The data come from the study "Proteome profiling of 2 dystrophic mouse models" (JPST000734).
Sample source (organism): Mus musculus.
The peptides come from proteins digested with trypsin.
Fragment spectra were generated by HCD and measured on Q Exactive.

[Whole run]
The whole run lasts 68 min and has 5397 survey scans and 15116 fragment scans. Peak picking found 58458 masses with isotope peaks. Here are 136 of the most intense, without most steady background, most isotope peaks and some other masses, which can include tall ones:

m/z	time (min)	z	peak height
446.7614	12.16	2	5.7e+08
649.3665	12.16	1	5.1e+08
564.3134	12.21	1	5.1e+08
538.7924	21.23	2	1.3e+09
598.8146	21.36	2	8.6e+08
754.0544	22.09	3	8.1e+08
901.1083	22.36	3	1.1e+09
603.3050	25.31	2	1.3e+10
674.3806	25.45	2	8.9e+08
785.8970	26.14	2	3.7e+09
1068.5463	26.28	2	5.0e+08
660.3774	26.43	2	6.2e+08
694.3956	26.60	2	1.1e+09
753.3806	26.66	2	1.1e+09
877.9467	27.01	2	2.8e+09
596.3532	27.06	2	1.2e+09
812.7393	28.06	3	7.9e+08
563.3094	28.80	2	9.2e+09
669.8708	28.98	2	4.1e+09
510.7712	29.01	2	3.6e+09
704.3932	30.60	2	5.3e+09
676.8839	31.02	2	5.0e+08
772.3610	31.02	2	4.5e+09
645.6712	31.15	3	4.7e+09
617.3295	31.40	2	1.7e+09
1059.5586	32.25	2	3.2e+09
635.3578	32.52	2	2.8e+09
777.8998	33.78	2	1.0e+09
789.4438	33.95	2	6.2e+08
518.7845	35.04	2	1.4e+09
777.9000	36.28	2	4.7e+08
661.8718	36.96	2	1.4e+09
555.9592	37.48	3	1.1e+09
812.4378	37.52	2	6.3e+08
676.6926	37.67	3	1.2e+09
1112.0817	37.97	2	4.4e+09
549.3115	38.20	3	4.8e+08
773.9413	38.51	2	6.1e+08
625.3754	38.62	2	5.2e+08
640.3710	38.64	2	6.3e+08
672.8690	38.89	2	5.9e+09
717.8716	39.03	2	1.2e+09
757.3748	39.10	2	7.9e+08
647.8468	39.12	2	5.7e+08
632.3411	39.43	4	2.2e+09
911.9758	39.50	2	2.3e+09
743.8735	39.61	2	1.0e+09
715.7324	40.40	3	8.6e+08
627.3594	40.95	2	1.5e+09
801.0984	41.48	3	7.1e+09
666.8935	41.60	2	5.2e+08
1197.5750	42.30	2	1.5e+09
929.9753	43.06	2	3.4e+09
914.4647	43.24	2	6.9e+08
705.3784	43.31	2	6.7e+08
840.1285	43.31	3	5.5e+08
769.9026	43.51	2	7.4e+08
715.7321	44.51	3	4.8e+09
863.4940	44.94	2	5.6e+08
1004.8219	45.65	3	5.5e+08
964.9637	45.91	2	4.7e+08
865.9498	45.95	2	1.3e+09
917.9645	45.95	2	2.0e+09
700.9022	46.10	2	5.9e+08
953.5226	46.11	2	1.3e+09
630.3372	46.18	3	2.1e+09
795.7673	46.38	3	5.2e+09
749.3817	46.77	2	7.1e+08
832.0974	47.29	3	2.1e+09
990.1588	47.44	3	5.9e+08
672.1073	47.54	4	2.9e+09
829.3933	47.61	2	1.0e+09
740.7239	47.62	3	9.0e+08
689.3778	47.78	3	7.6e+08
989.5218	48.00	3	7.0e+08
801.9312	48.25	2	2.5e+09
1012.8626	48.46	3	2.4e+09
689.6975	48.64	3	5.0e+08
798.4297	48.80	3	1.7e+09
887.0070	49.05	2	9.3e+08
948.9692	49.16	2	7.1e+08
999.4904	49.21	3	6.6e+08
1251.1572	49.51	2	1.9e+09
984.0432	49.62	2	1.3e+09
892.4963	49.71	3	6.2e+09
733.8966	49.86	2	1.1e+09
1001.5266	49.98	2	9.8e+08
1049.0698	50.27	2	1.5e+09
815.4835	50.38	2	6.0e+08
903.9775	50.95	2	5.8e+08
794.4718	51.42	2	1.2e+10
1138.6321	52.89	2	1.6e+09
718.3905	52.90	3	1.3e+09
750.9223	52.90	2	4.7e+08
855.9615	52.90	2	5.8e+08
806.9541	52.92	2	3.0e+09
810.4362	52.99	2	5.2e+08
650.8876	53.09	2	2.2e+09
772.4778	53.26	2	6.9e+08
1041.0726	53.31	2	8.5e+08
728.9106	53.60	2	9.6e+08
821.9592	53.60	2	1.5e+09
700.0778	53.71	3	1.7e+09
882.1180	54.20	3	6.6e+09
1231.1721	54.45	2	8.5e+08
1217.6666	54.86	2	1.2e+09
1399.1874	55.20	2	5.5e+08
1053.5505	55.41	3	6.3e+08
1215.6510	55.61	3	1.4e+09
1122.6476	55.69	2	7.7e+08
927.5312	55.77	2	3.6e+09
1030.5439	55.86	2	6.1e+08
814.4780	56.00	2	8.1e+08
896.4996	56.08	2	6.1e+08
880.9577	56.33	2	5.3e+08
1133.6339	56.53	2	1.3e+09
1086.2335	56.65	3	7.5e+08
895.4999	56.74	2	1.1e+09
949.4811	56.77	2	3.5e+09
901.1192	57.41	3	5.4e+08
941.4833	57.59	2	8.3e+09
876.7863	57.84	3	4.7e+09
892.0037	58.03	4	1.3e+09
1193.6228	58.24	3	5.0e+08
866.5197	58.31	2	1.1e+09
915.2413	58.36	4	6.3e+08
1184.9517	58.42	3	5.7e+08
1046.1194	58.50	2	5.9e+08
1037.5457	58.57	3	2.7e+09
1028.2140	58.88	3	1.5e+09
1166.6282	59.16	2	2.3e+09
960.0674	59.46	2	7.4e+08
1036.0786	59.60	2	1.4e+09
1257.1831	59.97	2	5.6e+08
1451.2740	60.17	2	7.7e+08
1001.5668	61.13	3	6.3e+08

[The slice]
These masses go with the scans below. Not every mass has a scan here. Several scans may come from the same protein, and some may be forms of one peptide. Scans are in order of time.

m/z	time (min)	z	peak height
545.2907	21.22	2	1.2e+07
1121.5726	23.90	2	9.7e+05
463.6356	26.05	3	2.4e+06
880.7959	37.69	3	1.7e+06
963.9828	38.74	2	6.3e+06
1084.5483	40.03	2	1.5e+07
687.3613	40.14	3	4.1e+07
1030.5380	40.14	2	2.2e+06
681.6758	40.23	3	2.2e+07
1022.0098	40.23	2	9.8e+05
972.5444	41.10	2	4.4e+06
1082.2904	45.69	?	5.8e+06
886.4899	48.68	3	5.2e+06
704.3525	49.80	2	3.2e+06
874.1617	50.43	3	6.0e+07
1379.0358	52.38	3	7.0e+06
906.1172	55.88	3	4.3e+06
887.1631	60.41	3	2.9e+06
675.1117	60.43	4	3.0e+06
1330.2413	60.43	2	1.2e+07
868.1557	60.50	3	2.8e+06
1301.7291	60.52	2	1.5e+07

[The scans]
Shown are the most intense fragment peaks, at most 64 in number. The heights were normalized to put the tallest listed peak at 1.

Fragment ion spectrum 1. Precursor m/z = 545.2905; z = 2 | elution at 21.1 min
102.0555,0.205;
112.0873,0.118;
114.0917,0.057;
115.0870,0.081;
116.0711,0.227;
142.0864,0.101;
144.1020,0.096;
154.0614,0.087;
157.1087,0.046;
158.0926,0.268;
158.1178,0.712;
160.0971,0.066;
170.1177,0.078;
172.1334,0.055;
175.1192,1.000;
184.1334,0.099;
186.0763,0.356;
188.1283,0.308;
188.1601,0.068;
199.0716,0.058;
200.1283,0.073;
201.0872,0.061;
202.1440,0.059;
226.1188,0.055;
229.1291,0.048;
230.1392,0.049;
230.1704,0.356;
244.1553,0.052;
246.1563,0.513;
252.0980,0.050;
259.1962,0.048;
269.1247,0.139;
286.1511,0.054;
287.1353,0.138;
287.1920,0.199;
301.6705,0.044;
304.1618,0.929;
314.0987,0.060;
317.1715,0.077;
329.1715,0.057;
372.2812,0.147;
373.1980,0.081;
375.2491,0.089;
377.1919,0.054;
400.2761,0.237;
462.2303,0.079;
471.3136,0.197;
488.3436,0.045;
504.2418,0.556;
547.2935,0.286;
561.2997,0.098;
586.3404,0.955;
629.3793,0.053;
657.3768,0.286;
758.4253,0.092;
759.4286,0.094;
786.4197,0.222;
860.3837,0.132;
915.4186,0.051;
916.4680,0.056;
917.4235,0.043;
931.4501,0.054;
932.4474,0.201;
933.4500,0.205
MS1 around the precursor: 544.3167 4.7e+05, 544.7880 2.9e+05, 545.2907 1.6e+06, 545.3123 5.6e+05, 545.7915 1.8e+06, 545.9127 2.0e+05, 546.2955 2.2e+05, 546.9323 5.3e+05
Possible peptides:
- (+229.16)-GLADAEER [99%]
From: Myosin-4 (Myh4, Q5SX39) (or a close relative)
Assignments: 175.1192: y1 | 586.3404: b4 | 304.1618: y2 | 504.2418: y4 | 230.1704: cleaved tag | 657.3768: b5 | 158.0926: y1-NH3 | 400.2761: b2 | 786.4197: b6 | 102.0555: immonium E | 287.1920: b1 | 471.3136: b3 | 372.2812: a2 | 287.1353: y2-NH3 | 112.0873: immonium R-NH3 | 758.4253: a6 | 201.0872: internal-AE | 286.1511: y2-H2O | 629.3793: a5 | 259.1962: a1 | 157.1087: y1-H2O

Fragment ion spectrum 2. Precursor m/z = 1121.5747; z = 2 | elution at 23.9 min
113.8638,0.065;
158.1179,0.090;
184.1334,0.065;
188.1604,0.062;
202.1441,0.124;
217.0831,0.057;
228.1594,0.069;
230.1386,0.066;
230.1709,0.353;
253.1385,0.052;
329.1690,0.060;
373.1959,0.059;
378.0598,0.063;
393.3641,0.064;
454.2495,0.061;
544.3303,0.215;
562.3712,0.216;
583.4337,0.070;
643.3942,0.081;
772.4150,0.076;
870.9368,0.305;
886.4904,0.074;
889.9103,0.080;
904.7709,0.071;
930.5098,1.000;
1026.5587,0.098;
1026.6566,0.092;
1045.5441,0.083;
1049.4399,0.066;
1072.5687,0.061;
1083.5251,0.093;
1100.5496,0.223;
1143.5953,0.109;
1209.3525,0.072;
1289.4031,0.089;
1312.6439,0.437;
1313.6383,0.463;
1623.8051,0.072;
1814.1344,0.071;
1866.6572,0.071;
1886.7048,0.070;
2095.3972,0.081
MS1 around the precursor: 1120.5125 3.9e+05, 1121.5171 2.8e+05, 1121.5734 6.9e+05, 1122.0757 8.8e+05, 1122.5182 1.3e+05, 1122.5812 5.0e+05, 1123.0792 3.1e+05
Possible peptides:
- (+229.16)-QREEQAEPDGTEVAD(-18.01)K(+229.16) [40%]
From: Myosin-4 (Myh4, Q5SX39) (or a close relative), if the peptide is right
Assignments: 930.5098: y7 | 1313.6383: b9 isotope | 1312.6439: b9 | 230.1709: cleaved tag | 1100.5496: b7 | 544.3303: y3 | 1083.5251: b7-NH3 | 1045.5441: y8 | 643.3942: y4 | 772.4150: b4

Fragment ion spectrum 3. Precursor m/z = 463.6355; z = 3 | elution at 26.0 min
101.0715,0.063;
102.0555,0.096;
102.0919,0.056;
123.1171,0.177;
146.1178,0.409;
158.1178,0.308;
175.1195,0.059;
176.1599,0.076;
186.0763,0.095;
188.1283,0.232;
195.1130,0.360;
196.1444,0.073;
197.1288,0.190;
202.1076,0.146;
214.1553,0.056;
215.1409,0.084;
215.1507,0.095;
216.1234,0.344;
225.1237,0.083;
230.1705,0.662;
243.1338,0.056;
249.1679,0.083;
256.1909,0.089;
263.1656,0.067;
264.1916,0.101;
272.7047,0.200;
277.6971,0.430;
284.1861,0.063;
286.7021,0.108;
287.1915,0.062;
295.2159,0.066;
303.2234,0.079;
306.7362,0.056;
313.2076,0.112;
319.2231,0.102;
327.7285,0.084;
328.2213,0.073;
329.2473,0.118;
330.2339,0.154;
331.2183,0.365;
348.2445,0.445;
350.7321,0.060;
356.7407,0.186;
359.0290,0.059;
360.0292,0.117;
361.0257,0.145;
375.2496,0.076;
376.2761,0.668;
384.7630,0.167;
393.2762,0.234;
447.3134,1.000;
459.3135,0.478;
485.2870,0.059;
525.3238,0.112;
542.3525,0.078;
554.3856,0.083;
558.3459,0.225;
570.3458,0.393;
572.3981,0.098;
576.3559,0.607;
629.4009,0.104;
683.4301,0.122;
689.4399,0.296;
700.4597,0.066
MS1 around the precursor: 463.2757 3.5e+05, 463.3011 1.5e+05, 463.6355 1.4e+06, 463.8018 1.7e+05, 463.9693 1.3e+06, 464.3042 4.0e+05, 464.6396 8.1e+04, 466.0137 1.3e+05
Possible peptides:
- TK(+229.16)IQLEAK(+229.16) [99%]
From: Myosin-4 (Myh4, Q5SX39) (or a close relative)
Assignments: 447.3134: y2 | 376.2761: y1 | 230.1705: cleaved tag | 576.3559: y3 | 459.3135: b2 | 277.6971: b3-H2O++ | 689.4399: y4 | 558.3459: y3-H2O | 683.4301: b4-NH3 | 286.7021: b3++ | 572.3981: b3 | 102.0555: immonium E | 554.3856: b3-H2O | 700.4597: b4 | 101.0715: immonium Q | 350.7321: b4++

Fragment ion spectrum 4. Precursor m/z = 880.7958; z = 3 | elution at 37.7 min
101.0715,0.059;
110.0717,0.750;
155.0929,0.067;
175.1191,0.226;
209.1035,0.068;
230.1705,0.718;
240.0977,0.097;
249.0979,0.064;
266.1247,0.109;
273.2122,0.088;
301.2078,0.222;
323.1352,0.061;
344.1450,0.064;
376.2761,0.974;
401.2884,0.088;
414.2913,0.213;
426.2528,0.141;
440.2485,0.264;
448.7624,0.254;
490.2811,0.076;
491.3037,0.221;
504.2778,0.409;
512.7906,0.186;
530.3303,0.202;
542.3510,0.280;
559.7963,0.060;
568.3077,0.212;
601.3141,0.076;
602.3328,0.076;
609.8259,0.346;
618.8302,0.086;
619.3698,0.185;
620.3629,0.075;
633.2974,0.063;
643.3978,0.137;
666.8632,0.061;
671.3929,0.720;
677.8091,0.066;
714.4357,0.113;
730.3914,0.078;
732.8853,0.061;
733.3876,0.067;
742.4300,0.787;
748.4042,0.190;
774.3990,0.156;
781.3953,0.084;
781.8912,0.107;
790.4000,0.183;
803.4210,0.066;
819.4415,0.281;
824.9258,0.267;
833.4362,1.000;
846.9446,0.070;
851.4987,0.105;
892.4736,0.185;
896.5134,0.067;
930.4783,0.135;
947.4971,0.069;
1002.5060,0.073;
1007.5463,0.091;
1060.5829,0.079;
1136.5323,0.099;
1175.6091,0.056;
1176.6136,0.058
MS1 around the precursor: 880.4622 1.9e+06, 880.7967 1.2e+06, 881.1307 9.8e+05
Possible peptides:
- (+229.16)-ALQEAHQQTLDDLQAEEDK(+229.16) [90%]
From: Myosin-4 (Myh4, Q5SX39) (or a close relative)
Assignments: 376.2761: y1 | 742.4300: b5 | 110.0717: immonium H | 671.3929: b4 | 230.1705: cleaved tag | 504.2778: b7++ | 609.8259: b9-H2O++ | 542.3510: b3 | 440.2485: b6++ | 301.2078: b1 | 491.3037: y2 | 414.2913: b2 | 568.3077: b8++ | 790.4000: b12++ | 643.3978: a4 | 930.4783: y6-H2O | 714.4357: a5 | 266.1247: internal-HQ | 781.8912: b12-NH3++ | 1007.5463: b7 | 273.2122: a1 | 618.8302: b9++ | 781.3953: b12-H2O++ | 602.3328: y3-H2O | 1002.5060: b16-NH3++ | 846.9446: b13++ | 209.1035: internal-AH | 733.3876: b11++ isotope | 344.1450: internal-LDD | 666.8632: b10-NH3++ | 732.8853: b11++ | 559.7963: b8-NH3++ | 101.0715: immonium Q

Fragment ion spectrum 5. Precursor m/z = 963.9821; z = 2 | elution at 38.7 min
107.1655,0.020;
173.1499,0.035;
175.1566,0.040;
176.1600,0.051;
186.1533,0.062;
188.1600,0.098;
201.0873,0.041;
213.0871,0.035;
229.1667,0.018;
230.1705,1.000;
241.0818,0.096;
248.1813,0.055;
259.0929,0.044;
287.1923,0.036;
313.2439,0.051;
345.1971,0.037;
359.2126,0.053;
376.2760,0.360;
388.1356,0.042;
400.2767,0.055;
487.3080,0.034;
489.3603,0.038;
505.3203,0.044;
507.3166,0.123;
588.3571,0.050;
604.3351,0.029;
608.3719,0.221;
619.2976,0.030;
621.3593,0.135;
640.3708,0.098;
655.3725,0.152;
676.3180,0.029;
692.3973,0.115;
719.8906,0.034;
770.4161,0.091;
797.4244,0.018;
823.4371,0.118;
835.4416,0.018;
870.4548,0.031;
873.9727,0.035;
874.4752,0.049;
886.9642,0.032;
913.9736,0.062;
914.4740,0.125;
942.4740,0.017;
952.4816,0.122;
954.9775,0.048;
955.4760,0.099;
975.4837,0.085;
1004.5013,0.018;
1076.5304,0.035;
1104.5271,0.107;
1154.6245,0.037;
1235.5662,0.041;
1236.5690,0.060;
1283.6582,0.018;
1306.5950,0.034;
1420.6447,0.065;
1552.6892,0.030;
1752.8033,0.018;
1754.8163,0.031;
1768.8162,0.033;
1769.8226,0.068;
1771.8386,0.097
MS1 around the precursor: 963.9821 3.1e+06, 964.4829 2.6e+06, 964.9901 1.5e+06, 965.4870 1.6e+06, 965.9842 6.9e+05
Possible peptides:
- (+229.16)-SAETEK(+100.02)EMANMK(+229.16) [85%]
From: Myosin-4 (Myh4, Q5SX39) (or a close relative)
Assignments: 230.1705: cleaved tag | 376.2760: y1 | 621.3593: y3 | 507.3166: y2 | 952.4816: y6 | 823.4371: y5 | 692.3973: y4 | 1104.5271: b7 | 955.4760: parent-NH3++ | 975.4837: b6 | 1420.6447: b10 | 1236.5690: b8 isotope | 954.9775: parent-H2O++ | 1235.5662: b8 | 1076.5304: a7 | 1306.5950: b9 | 604.3351: y3-NH3

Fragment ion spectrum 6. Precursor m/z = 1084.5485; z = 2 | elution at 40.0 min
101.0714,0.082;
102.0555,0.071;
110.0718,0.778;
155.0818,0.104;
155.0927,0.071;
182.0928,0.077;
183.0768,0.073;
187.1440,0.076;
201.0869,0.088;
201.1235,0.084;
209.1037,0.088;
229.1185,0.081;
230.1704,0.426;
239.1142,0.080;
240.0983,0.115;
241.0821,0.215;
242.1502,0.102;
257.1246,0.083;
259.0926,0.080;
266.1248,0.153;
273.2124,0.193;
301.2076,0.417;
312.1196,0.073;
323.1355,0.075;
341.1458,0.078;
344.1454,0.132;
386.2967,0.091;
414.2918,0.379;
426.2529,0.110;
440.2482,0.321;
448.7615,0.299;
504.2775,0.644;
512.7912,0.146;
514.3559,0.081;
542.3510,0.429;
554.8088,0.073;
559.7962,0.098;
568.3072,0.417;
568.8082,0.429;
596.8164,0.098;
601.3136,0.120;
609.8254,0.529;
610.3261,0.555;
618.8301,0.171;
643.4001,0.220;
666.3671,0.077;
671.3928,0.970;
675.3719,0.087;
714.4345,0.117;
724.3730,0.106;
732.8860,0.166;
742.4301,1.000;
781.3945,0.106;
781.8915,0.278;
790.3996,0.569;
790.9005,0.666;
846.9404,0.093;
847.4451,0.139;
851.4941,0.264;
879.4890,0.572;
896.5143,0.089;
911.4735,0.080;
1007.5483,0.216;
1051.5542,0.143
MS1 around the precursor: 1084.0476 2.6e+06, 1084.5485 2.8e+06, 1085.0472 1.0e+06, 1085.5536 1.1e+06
Compared with scan 4, this peptide measures about 472.28 Da lighter. Recurring here: scan 4's b4, b5, b7, b8++, b9++, b11++, b12++ and b13++.
Possible peptides:
- (+229.16)-ALQEAHQQTLDDLQAEE [90%]
From: Myosin-4 (Myh4, Q5SX39) (or a close relative)
Assignments: 742.4301: b5 | 671.3928: b4 | 110.0718: immonium H | 790.9005: b12++ isotope | 879.4890: b6 | 790.3996: b12++ | 610.3261: b9-H2O++ isotope | 609.8254: b9-H2O++ | 542.3510: b3 | 568.8082: b8++ isotope | 230.1704: cleaved tag | 301.2076: b1 | 568.3072: b8++ | 414.2918: b2 | 781.8915: b12-NH3++ | 851.4941: a6 | 643.4001: a4 | 1007.5483: b7 | 273.2124: a1 | 618.8301: b9++ | 732.8860: b11++ | 266.1248: internal-HQ | 847.4451: b13++ isotope | 344.1454: internal-LDD | 714.4345: a5 | 781.3945: b12-H2O++ | 724.3730: b11-NH3++ | 242.1502: internal-LQ | 559.7962: b8-NH3++ | 846.9404: b13++ | 386.2967: a2 | 209.1037: internal-AH | 201.0869: internal-EA | 675.3719: b10++ | 201.1235: internal-LD-CO | 257.1246: internal-QQ | 101.0714: immonium Q | 229.1185: internal-LD | 514.3559: a3 | 259.0926: y2-H2O | 666.3671: b10-H2O++ | 183.0768: internal-EA-H2O | 102.0555: immonium E

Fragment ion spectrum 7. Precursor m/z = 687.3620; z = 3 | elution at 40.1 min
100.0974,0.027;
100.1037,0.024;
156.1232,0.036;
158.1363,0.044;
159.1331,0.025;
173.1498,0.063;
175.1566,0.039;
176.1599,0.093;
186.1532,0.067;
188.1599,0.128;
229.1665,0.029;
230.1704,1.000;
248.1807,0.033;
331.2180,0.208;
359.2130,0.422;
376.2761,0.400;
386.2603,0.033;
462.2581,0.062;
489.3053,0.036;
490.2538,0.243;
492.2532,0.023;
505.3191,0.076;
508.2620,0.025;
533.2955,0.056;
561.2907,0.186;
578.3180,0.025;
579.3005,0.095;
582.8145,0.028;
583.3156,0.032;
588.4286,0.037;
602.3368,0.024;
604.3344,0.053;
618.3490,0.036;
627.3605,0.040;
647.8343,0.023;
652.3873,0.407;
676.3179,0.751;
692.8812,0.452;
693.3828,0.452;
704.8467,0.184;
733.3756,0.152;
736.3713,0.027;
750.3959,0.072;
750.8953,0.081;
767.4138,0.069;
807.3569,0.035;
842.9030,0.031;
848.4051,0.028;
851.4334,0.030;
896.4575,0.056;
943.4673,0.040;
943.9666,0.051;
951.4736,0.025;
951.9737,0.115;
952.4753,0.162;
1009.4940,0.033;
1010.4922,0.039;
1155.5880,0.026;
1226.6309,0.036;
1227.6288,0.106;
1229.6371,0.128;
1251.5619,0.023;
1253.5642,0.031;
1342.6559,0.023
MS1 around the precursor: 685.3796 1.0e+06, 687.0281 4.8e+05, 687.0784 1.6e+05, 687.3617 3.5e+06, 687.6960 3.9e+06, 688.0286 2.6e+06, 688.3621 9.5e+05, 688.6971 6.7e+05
Possible peptides:
- (+229.16)-EMAN(+0.98)MK(+229.16)EDFEK(+229.16) [99%]
From: Myosin-4 (Myh4, Q5SX39)
Assignments: 230.1704: cleaved tag | 676.3179: b4 | 693.3828: y7++ isotope | 692.8812: y7++ | 359.2130: b1 | 652.3873: y3 | 376.2761: y1 | 490.2538: b2 | 331.2180: a1 | 561.2907: b3 | 704.8467: b8++ | 733.3756: internal-N(+0.98)MK(+229.16)E | 750.8953: y8++ isotope | 505.3191: y2 | 750.3959: y8++ | 767.4138: y4 | 462.2581: a2 | 896.4575: y5 | 533.2955: a3 | 604.3344: internal-N(+0.98)MK(+229.16) | 627.3605: y6++ | 618.3490: internal-MK(+229.16)E | 489.3053: internal-MK(+229.16) | 807.3569: b5 | 583.3156: b6++ isotope | 842.9030: b10++ | 851.4334: y10++ | 582.8145: b6++ | 602.3368: internal-K(+229.16)ED

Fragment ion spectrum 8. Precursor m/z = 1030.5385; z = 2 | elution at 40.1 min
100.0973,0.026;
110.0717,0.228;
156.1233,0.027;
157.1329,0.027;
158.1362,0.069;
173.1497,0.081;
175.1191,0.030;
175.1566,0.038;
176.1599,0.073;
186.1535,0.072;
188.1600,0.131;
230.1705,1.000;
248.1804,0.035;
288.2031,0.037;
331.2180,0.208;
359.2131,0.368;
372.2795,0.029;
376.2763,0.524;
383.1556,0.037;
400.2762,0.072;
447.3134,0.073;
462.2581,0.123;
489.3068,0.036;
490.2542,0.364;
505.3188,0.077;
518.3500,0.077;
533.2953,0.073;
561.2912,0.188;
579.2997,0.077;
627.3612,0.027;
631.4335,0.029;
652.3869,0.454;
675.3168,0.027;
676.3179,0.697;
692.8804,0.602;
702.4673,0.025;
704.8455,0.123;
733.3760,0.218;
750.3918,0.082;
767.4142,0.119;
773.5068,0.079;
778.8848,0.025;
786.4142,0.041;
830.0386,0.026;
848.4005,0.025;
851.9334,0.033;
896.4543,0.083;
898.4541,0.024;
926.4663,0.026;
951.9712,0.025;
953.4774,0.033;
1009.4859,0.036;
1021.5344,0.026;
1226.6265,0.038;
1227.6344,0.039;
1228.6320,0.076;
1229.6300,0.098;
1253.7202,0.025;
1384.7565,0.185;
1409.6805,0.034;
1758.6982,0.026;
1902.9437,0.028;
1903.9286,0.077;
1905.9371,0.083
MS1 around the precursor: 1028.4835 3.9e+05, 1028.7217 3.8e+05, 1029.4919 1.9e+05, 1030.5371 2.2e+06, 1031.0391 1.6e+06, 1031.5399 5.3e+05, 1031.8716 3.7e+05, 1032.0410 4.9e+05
Same neutral mass as scan 7, in a different charge state and at about the same time. Shared peaks include scan 7's y1, y2, y3, y4, y5, y6++, y7++ and y8++.
Possible peptides:
- (+229.16)-EMAN(+0.98)MK(+229.16)EDFEK(+229.16) [99%]
From: Myosin-4 (Myh4, Q5SX39)
Assignments: 230.1705: cleaved tag | 676.3179: b4 | 692.8804: y7++ | 376.2763: y1 | 652.3869: y3 | 359.2131: b1 | 490.2542: b2 | 733.3760: internal-N(+0.98)MK(+229.16)E | 331.2180: a1 | 561.2912: b3 | 1384.7565: y7 | 462.2581: a2 | 704.8455: b8++ | 767.4142: y4 | 896.4543: y5 | 750.3918: y8++ | 505.3188: y2 | 533.2953: a3 | 489.3068: internal-MK(+229.16) | 627.3612: y6++ | 1021.5344: parent-H2O++ | 1253.7202: y6

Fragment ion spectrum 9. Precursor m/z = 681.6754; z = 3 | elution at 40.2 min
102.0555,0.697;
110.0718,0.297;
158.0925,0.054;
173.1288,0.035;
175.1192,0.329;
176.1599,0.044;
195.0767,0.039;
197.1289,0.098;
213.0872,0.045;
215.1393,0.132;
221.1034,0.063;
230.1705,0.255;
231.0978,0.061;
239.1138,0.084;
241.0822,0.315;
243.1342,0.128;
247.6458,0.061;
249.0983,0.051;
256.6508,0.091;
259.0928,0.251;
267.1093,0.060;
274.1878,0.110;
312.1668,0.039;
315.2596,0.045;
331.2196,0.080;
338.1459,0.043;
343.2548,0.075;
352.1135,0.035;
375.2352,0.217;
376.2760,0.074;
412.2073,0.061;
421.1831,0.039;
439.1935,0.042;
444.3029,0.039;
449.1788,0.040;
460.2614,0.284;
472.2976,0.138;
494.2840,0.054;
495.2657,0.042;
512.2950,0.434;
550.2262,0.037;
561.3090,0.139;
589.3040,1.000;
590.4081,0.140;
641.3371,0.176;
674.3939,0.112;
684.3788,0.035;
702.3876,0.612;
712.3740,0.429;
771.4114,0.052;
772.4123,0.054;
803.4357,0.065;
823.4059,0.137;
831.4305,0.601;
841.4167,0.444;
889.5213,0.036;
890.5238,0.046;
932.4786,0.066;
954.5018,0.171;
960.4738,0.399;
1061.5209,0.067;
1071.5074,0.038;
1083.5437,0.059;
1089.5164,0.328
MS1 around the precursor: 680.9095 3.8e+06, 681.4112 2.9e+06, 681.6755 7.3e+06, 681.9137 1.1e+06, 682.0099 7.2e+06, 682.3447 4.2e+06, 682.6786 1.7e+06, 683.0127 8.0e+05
Possible peptides:
- (+229.16)-TEELEEEIEAEHTVR [99%]
From: a variant or close relative of Myosin-4 (Myh4, Q5SX39)
Assignments: 589.3040: b3 | 102.0555: immonium E | 702.3876: b4 | 831.4305: b5 | 841.4167: y7 | 512.2950: y4 | 712.3740: y6 | 960.4738: b6 | 175.1192: y1 | 1089.5164: b7 | 241.0822: internal-EE-H2O | 110.0718: immonium H | 460.2614: b2 | 230.1705: cleaved tag | 259.0928: internal-EE | 375.2352: y3 | 641.3371: y5 | 954.5018: y8 | 561.3090: a3 | 823.4059: y7-H2O | 215.1393: internal-EL-CO | 243.1342: internal-EL | 674.3939: a4 | 274.1878: y2 | 256.6508: y4++ | 239.1138: internal-HT | 331.2196: b1 | 1061.5209: a7 | 932.4786: a6 | 803.4357: a5 | 221.1034: internal-HT-H2O | 412.2073: y7-H2O++ | 231.0978: internal-EE-CO | 247.6458: y4-H2O++ | 267.1093: internal-EH | 1083.5437: y9 | 158.0925: y1-NH3 | 494.2840: y4-H2O | 249.0983: internal-EH-H2O | 338.1459: internal-AEH | 439.1935: internal-AEHT | 495.2657: y4-NH3 | 312.1668: y5-H2O++ | 1071.5074: b7-H2O | 684.3788: b4-H2O

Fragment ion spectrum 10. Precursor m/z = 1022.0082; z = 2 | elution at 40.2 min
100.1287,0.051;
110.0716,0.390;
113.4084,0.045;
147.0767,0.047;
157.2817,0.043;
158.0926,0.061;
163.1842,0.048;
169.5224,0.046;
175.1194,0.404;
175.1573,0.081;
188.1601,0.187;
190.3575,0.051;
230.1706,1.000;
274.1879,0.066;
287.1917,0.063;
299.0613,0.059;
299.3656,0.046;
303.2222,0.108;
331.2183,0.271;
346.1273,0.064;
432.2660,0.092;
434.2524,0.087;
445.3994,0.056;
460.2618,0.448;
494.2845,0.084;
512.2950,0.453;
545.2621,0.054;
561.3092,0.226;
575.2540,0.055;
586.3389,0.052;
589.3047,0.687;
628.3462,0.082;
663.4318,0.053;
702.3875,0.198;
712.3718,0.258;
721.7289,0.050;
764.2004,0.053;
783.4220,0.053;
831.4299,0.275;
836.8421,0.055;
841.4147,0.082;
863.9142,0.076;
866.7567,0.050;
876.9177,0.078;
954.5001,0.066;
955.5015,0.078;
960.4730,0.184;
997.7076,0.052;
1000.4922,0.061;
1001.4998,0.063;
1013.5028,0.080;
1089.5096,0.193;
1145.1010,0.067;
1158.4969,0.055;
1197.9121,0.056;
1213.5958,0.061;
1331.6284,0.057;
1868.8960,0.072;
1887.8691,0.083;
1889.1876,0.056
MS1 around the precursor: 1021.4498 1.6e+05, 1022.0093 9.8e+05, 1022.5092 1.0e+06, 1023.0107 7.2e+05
The same neutral mass as scan 9, in a different charge state and at about the same time. Shared peaks include that scan's b6, b7, y1, y2, y4, y6, y7 and y8.
Possible peptides:
- (+229.16)-TEELEEEIEAEHTVR [99%]
From: a variant or close relative of Myosin-4 (Myh4, Q5SX39)
Assignments: 230.1706: cleaved tag | 589.3047: b3 | 512.2950: y4 | 460.2618: b2 | 175.1194: y1 | 110.0716: immonium H | 831.4299: b5 | 331.2183: b1 | 712.3718: y6 | 561.3092: a3 | 702.3875: b4 | 1089.5096: b7 | 960.4730: b6 | 303.2222: a1 | 432.2660: a2 | 494.2845: y4-H2O | 841.4147: y7 | 1013.5028: parent-NH3++ | 955.5015: y8 isotope | 1868.8960: b14 | 274.1879: y2 | 954.5001: y8 | 158.0926: y1-NH3 | 1331.6284: b9

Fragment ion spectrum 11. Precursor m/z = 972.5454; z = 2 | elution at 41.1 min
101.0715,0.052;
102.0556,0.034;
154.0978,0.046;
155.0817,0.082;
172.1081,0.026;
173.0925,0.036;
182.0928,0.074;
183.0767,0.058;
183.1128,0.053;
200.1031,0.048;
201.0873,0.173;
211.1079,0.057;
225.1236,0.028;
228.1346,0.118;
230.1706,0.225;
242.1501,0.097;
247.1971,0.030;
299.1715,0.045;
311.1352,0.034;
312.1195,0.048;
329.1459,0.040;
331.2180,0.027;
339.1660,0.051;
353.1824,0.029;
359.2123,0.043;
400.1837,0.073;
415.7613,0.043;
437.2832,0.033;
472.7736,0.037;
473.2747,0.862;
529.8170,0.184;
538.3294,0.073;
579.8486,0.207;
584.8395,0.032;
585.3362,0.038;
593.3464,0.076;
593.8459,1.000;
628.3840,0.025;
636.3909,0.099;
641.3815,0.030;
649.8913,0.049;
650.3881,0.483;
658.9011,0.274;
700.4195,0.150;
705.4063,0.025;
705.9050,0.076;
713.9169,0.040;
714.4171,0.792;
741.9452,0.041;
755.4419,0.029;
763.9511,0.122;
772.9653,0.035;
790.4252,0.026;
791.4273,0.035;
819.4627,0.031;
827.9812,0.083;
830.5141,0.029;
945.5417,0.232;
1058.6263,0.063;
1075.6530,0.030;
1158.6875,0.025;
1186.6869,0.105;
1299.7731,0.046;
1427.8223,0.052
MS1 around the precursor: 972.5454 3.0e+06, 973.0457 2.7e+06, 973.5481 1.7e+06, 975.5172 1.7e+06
Possible peptides:
- (+229.16)-EK(+229.16)NDLQLQVQAEA [99%]
From: Myosin-4 (Myh4, Q5SX39) (or a close relative)
Assignments: 593.8459: b6++ | 714.4171: b8++ | 650.3881: b7++ | 945.5417: b4 | 230.1706: cleaved tag | 201.0873: y2-H2O | 700.4195: internal-K(+229.16)NDL | 763.9511: b9++ | 228.1346: internal-QV | 1186.6869: b6 | 242.1501: internal-LQ | 827.9812: b10++ | 705.9050: b8-NH3++ | 400.1837: y4-H2O | 1058.6263: b5 | 1427.8223: b8 | 101.0715: immonium Q | 200.1031: internal-QA | 1299.7731: b7 | 299.1715: internal-VQA | 359.2123: b1 | 329.1459: internal-QAE | 585.3362: b6-NH3++ | 311.1352: internal-QAE-H2O | 102.0556: immonium E | 584.8395: b6-H2O++ | 819.4627: b10-NH3++ | 641.3815: b7-H2O++ | 755.4419: b9-NH3++ | 830.5141: b3 | 331.2180: a1 | 172.1081: internal-QA-CO | 705.4063: b8-H2O++ | 1158.6875: a6

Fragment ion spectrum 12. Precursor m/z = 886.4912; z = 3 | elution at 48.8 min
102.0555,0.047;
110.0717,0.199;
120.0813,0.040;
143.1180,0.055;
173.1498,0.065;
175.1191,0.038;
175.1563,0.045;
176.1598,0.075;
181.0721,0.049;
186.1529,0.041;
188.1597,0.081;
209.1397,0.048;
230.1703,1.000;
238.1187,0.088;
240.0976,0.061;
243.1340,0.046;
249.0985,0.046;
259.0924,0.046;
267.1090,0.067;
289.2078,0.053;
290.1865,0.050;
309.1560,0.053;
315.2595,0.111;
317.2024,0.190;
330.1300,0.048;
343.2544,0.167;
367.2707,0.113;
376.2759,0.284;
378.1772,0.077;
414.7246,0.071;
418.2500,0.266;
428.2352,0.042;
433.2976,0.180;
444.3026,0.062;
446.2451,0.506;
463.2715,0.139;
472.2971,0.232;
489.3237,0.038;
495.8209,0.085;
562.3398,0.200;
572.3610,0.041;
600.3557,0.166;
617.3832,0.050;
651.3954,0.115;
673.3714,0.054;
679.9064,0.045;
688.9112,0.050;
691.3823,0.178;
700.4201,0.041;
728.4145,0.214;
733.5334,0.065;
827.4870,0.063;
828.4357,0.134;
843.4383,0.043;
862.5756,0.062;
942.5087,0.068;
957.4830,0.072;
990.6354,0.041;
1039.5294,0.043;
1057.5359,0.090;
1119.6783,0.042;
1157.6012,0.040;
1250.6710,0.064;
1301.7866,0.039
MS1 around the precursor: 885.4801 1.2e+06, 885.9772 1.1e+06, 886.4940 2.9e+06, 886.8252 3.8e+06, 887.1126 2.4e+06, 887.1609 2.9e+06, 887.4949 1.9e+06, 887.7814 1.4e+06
Possible peptides:
- (+229.16)-LEQQVDDLEGS(-18.01)LEQEK(+229.16)K(+229.16) [65%]
- (+229.16)-LEQQVDD(-18.01)LEGSLEQEK(+229.16)K(+229.16) [10%]
- (+229.16)-LEQQVDDLE(-18.01)GSLEQEK(+229.16)K(+229.16) [5%]
The site of the modification is ambiguous.
From: Myosin-4 (Myh4, Q5SX39) (or a close relative)
Assignments for the leading candidate: 230.1703: cleaved tag | 376.2759: y1 | 472.2971: b2 | 728.4145: b4 | 343.2544: b1 | 600.3557: b3 | 651.3954: y7++ | 367.2707: y2++ | 315.2595: a1 | 1057.5359: b7 | 495.8209: y4++ | 942.5087: b6 | 733.5334: y2 | 827.4870: b5 | 444.3026: a2 | 862.5756: y3 | 330.1300: internal-VDD | 102.0555: immonium E | 679.9064: y8++ | 1039.5294: b7-H2O | 1119.6783: y5 | 990.6354: y4 | 700.4201: a4 | 572.3610: a3 | 1301.7866: y7

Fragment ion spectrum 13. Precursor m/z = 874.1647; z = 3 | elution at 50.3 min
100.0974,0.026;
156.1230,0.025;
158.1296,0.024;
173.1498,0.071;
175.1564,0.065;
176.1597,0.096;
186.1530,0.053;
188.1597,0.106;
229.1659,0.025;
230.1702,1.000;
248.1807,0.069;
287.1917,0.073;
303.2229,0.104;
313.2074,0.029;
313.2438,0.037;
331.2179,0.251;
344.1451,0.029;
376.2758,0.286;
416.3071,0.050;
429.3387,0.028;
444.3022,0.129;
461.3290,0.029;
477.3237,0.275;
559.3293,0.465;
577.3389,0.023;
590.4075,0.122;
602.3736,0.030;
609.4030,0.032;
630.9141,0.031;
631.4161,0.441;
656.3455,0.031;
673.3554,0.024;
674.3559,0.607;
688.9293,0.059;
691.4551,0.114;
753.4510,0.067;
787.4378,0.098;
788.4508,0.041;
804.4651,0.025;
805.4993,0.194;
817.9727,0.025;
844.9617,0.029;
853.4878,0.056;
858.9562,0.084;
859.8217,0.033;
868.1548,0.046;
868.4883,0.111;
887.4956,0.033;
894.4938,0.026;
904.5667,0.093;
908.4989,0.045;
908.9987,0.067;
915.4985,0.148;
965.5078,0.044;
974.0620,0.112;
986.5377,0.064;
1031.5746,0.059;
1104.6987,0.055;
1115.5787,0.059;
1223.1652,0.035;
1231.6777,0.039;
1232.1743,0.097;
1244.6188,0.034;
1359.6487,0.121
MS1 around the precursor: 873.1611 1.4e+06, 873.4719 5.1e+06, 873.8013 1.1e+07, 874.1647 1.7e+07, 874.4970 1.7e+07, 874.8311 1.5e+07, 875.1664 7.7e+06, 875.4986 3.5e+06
Possible peptides:
- (+229.16)-TLDDLQAEEDK(+229.16)VNTLTK(+229.16) [99%]
From: Myosin-4 (Myh4, Q5SX39) (or a close relative)
Assignments: 230.1702: cleaved tag | 674.3559: b4 | 559.3293: b3 | 631.4161: y7++ | 376.2758: y1 | 477.3237: y2 | 331.2179: b1 | 805.4993: y5 | 915.4985: b6 | 444.3022: b2 | 590.4075: y3 | 1359.6487: b10 | 691.4551: y4 | 974.0620: y13++ | 868.4883: parent-NH3+++ | 303.2229: a1 | 787.4378: b5 | 904.5667: y6 | 858.9562: b11++ | 287.1917: y3-NH3++ | 753.4510: y9++ | 908.9987: y12-NH3++ | 986.5377: b7 | 1115.5787: b8 | 688.9293: y8++ | 1031.5746: y14++ | 853.4878: y11++ | 416.3071: a2 | 868.1548: parent-H2O+++ | 908.4989: b12++ | 965.5078: b13++ | 1244.6188: b9 | 656.3455: b4-H2O | 344.1451: internal-LDD | 817.9727: y10++

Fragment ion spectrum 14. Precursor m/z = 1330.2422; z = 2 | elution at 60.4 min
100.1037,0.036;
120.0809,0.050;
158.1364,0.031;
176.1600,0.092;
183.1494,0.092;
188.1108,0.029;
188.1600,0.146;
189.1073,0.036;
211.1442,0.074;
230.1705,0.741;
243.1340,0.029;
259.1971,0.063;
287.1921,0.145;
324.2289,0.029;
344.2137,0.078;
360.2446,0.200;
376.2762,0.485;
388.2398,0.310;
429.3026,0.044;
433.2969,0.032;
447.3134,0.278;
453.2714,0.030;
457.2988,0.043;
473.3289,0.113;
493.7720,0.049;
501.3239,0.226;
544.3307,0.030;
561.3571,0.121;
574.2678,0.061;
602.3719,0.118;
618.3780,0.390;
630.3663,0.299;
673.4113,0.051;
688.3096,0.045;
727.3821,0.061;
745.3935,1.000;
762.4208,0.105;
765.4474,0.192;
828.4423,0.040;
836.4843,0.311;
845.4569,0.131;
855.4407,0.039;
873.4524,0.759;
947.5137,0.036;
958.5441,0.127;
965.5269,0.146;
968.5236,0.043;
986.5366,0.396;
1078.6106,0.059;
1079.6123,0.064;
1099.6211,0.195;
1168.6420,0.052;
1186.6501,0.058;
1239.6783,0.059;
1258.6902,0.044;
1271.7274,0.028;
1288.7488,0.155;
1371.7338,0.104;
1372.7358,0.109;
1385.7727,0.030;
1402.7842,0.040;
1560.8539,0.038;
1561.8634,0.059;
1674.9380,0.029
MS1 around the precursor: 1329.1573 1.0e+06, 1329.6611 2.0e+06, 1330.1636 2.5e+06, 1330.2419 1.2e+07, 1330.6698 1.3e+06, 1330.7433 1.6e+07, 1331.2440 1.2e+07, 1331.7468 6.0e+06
Possible peptides:
- (+229.16)-GTLEDQIISANPLLEAFGNAK(+229.16) [99%]
From: Myosin-4 (Myh4, Q5SX39) (or a close relative)
Assignments: 745.3935: b5 | 873.4524: b6 | 230.1705: cleaved tag | 376.2762: y1 | 986.5366: b7 | 618.3780: y4 | 836.4843: y6 | 388.2398: b2 | 630.3663: b4 | 447.3134: y2 | 501.3239: b3 | 360.2446: a2 | 1099.6211: b8 | 765.4474: y5 | 1288.7488: y10 | 965.5269: y7 | 287.1921: b1 | 845.4569: a6 | 958.5441: a7 | 561.3571: y3 | 602.3719: a4 | 473.3289: a3 | 1372.7358: b11 isotope | 1371.7338: b11 | 183.1494: internal-PL-CO | 211.1442: internal-PL | 1079.6123: y8 isotope | 259.1971: a1 | 727.3821: b5-H2O | 1239.6783: b10-H2O | 1078.6106: y8 | 1561.8634: y13 isotope | 1186.6501: b9 | 1168.6420: b9-H2O | 120.0809: immonium F | 429.3026: y2-H2O | 968.5236: b7-H2O | 1402.7842: y11 | 855.4407: b6-H2O | 1560.8539: y13 | 947.5137: y7-H2O | 453.2714: internal-PLLE | 544.3307: y3-NH3 | 1385.7727: y11-NH3 | 243.1340: internal-LE | 324.2289: internal-PLL | 1271.7274: y10-NH3

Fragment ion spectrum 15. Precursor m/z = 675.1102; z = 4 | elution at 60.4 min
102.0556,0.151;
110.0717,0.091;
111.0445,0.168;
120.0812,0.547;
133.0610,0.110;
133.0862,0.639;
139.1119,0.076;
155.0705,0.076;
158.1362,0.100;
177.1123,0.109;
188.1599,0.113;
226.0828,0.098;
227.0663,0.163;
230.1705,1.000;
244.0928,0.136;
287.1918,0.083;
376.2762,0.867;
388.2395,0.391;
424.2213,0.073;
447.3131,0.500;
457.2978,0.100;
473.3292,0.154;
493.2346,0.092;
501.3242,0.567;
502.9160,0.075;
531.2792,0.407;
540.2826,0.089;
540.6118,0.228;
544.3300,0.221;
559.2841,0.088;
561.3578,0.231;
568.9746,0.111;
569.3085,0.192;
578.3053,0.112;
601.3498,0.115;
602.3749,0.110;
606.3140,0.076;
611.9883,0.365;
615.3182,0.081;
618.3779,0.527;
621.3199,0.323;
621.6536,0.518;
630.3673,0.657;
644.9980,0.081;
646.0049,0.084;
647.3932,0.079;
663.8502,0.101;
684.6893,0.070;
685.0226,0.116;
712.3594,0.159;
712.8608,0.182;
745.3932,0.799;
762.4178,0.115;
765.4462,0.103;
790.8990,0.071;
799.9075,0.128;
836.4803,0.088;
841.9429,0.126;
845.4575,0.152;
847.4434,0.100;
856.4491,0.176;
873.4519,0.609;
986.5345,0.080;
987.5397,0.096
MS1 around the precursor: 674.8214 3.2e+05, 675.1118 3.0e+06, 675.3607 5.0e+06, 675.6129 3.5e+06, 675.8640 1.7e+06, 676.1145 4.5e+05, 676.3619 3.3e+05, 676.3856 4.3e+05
Compared with scan 14, the neutral mass is about 37.94 Da heavier. Shared peaks include scan 14's b6, b7, y1, y2, y3, y4, y5 and y6.
Possible peptides:
- (+229.16)-GTLEDQIISANPLLEAFGNAK(+229.16), carrying a calcium ion in place of two protons (+37.947 Da) at an undetermined site [90%]
From: Myosin-4 (Myh4, Q5SX39) (or a close relative)
Assignments: 230.1705: cleaved tag | 376.2762: y1 | 745.3932: b5 | 630.3673: b4 | 873.4519: b6 | 501.3242: b3 | 120.0812: immonium F | 618.3779: y4 | 447.3131: y2 | 388.2395: b2 | 561.3578: y3 | 544.3300: y3-NH3 | 712.8608: y11-NH3++ isotope | 856.4491: y14++ | 712.3594: y11-NH3++ | 473.3292: a3 | 845.4575: a6 | 102.0556: immonium E | 244.0928: internal-DQ | 799.9075: y13++ | 601.3498: y4-NH3 | 578.3053: y19++++ | 602.3749: a4 | 765.4462: y5 | 663.8502: y10++ | 847.4434: y14-H2O++ | 987.5397: b7 isotope | 493.2346: y7-H2O++ | 836.4803: y6 | 287.1918: b1 | 615.3182: y9++ | 986.5345: b7 | 606.3140: y9-H2O++ | 790.8990: y13-H2O++

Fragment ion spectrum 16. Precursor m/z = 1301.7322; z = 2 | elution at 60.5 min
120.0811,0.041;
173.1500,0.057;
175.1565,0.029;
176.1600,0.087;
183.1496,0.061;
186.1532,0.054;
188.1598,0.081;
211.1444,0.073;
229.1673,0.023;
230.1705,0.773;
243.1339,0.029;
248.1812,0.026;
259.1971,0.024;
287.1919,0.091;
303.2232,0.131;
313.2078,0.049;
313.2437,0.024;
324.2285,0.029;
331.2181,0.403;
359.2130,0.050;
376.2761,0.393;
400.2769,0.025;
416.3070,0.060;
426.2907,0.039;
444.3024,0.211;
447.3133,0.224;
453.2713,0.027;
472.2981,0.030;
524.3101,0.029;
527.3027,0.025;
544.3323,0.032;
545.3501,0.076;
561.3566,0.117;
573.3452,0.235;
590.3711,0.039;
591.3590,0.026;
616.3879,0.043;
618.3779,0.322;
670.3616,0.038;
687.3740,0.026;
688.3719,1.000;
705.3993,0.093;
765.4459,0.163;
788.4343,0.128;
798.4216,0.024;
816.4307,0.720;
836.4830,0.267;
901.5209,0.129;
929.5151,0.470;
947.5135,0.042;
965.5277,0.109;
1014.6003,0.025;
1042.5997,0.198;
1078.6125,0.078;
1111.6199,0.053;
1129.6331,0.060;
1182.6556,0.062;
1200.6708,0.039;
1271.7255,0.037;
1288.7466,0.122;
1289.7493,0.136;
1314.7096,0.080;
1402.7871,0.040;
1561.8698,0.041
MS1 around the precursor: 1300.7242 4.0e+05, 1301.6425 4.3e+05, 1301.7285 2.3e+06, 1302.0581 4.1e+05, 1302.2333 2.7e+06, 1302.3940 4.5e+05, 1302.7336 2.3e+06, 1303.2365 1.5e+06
Relative to scan 14, this peptide measures about 57.02 Da lighter. The peaks in common include scan 14's y3, y4, y5, y6, y7, y8, y10 and y11. Shifted by that mass: that scan's b2 to 331.2181 (b1 here), b3 to 444.3024 (b2 here), b4 to 573.3452 (b3 here), b5 to 688.3719 (b4 here), b6 to 816.4307 (b5 here).
Possible peptides:
- (+229.16)-TLEDQIISANPLLEAFGNAK(+229.16) [99%]
From: Myosin-4 (Myh4, Q5SX39) (or a close relative)
Assignments: 688.3719: b4 | 230.1705: cleaved tag | 816.4307: b5 | 929.5151: b6 | 331.2181: b1 | 376.2761: y1 | 618.3779: y4 | 836.4830: y6 | 573.3452: b3 | 447.3133: y2 | 444.3024: b2 | 1042.5997: b7 | 765.4459: y5 | 1289.7493: y10 isotope | 303.2232: a1 | 901.5209: a6 | 788.4343: a5 | 1288.7466: y10 | 561.3566: y3 | 965.5277: y7 | 1314.7096: b10 | 1078.6125: y8 | 545.3501: a3 | 211.1444: internal-PL | 1182.6556: b9-H2O | 183.1496: internal-PL-CO | 416.3070: a2 | 1129.6331: b8 | 1111.6199: b8-H2O | 947.5135: y7-H2O | 120.0811: immonium F | 1402.7871: y11 | 426.2907: b2-H2O | 1200.6708: b9 | 670.3616: b4-H2O | 1271.7255: y10-NH3 | 544.3323: y3-NH3 | 243.1339: internal-LE | 324.2285: internal-PLL | 524.3101: internal-PLLEA | 453.2713: internal-PLLE | 1014.6003: a7 | 798.4216: b5-H2O

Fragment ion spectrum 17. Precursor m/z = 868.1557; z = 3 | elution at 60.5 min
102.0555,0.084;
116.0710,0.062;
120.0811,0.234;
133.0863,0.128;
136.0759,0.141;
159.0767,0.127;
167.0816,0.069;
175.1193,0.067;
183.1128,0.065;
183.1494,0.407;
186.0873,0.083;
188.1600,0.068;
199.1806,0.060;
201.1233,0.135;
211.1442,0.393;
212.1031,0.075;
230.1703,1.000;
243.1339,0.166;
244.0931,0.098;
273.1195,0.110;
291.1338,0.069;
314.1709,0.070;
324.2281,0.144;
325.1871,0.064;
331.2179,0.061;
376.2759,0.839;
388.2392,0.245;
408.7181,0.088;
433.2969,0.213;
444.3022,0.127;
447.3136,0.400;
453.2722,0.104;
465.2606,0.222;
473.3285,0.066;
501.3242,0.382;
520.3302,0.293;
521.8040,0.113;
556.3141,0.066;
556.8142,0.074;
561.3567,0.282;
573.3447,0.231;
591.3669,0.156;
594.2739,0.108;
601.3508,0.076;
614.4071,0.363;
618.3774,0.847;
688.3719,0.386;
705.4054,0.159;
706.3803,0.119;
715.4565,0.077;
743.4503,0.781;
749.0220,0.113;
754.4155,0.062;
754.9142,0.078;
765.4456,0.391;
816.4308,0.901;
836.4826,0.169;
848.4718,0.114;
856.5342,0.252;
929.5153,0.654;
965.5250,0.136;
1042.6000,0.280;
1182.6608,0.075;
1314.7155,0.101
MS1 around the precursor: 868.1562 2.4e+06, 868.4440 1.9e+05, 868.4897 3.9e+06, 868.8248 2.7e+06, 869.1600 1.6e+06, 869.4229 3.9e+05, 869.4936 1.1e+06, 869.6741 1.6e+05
Same neutral mass as scan 16, at another charge and at about the same time. Recurring here: that scan's b10, y1, y2, y3, y4, y5, y6 and y7.
Possible peptides:
- (+229.16)-TLEDQIISANPLLEAFGNAK(+229.16) [99%]
From: Myosin-4 (Myh4, Q5SX39) (or a close relative)
Assignments: 230.1703: cleaved tag | 816.4308: b5 | 618.3774: y4 | 376.2759: y1 | 929.5153: b6 | 183.1494: internal-PL-CO | 447.3136: y2 | 211.1442: internal-PL | 765.4456: y5 | 688.3719: b4 | 561.3567: y3 | 1042.6000: b7 | 120.0811: immonium F | 573.3447: b3 | 836.4826: y6 | 243.1339: internal-LE | 324.2281: internal-PLL | 965.5250: y7 | 201.1233: internal-IS | 444.3022: b2 | 159.0767: internal-SA | 273.1195: internal-SAN | 453.2722: internal-PLLE | 1314.7155: b10 | 244.0931: internal-DQ | 102.0555: immonium E | 186.0873: internal-AN | 601.3508: y4-NH3 | 1182.6608: b9-H2O | 212.1031: internal-NP | 314.1709: internal-LEA | 183.1128: internal-IS-H2O | 325.1871: internal-NPL | 331.2179: b1

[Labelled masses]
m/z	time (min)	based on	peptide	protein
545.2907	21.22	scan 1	(+229.16)-GLADAEER	Myh4 (or a close relative)
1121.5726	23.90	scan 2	(+229.16)-QREEQAEPDGTEVAD(-18.01)K(+229.16) (only a guess)	Myh4 (or a close relative), if the peptide is right
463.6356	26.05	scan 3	TK(+229.16)IQLEAK(+229.16)	Myh4 (or a close relative)
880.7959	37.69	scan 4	(+229.16)-ALQEAHQQTLDDLQAEEDK(+229.16)	Myh4 (or a close relative)
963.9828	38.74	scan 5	(+229.16)-SAETEK(+100.02)EMANMK(+229.16)	Myh4 (or a close relative)
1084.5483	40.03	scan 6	(+229.16)-ALQEAHQQTLDDLQAEE	Myh4 (or a close relative)
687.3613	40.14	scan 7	(+229.16)-EMAN(+0.98)MK(+229.16)EDFEK(+229.16)	Myh4
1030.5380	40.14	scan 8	(+229.16)-EMAN(+0.98)MK(+229.16)EDFEK(+229.16)	Myh4
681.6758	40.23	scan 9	(+229.16)-TEELEEEIEAEHTVR	a variant or close relative of Myh4
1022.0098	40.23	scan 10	(+229.16)-TEELEEEIEAEHTVR	a variant or close relative of Myh4
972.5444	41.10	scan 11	(+229.16)-EK(+229.16)NDLQLQVQAEA	Myh4 (or a close relative)
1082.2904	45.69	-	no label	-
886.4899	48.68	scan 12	(+229.16)-LEQQVDDLEGS(-18.01)LEQEK(+229.16)K(+229.16) (site uncertain)	Myh4 (or a close relative)
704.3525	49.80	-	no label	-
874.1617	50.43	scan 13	(+229.16)-TLDDLQAEEDK(+229.16)VNTLTK(+229.16)	Myh4 (or a close relative)
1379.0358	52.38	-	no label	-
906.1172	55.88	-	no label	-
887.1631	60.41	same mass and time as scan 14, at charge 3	(+229.16)-GTLEDQIISANPLLEAFGNAK(+229.16)	Myh4 (or a close relative)
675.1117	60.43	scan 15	(+229.16)-GTLEDQIISANPLLEAFGNAK(+229.16) + a calcium ion in place of two protons (+37.947 Da) (site open)	Myh4 (or a close relative)
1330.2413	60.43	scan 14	(+229.16)-GTLEDQIISANPLLEAFGNAK(+229.16)	Myh4 (or a close relative)
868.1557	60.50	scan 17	(+229.16)-TLEDQIISANPLLEAFGNAK(+229.16)	Myh4 (or a close relative)
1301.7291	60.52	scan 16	(+229.16)-TLEDQIISANPLLEAFGNAK(+229.16)	Myh4 (or a close relative)

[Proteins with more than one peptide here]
- Scans 1, 3, 4, 5, 6, 7, 8, 9, 10, 11, 12, 13, 14, 15, 16 and 17: 12 peptides of Myosin-4 (Myh4, Q5SX39) or of its close relatives. Scan 2 may belong here too.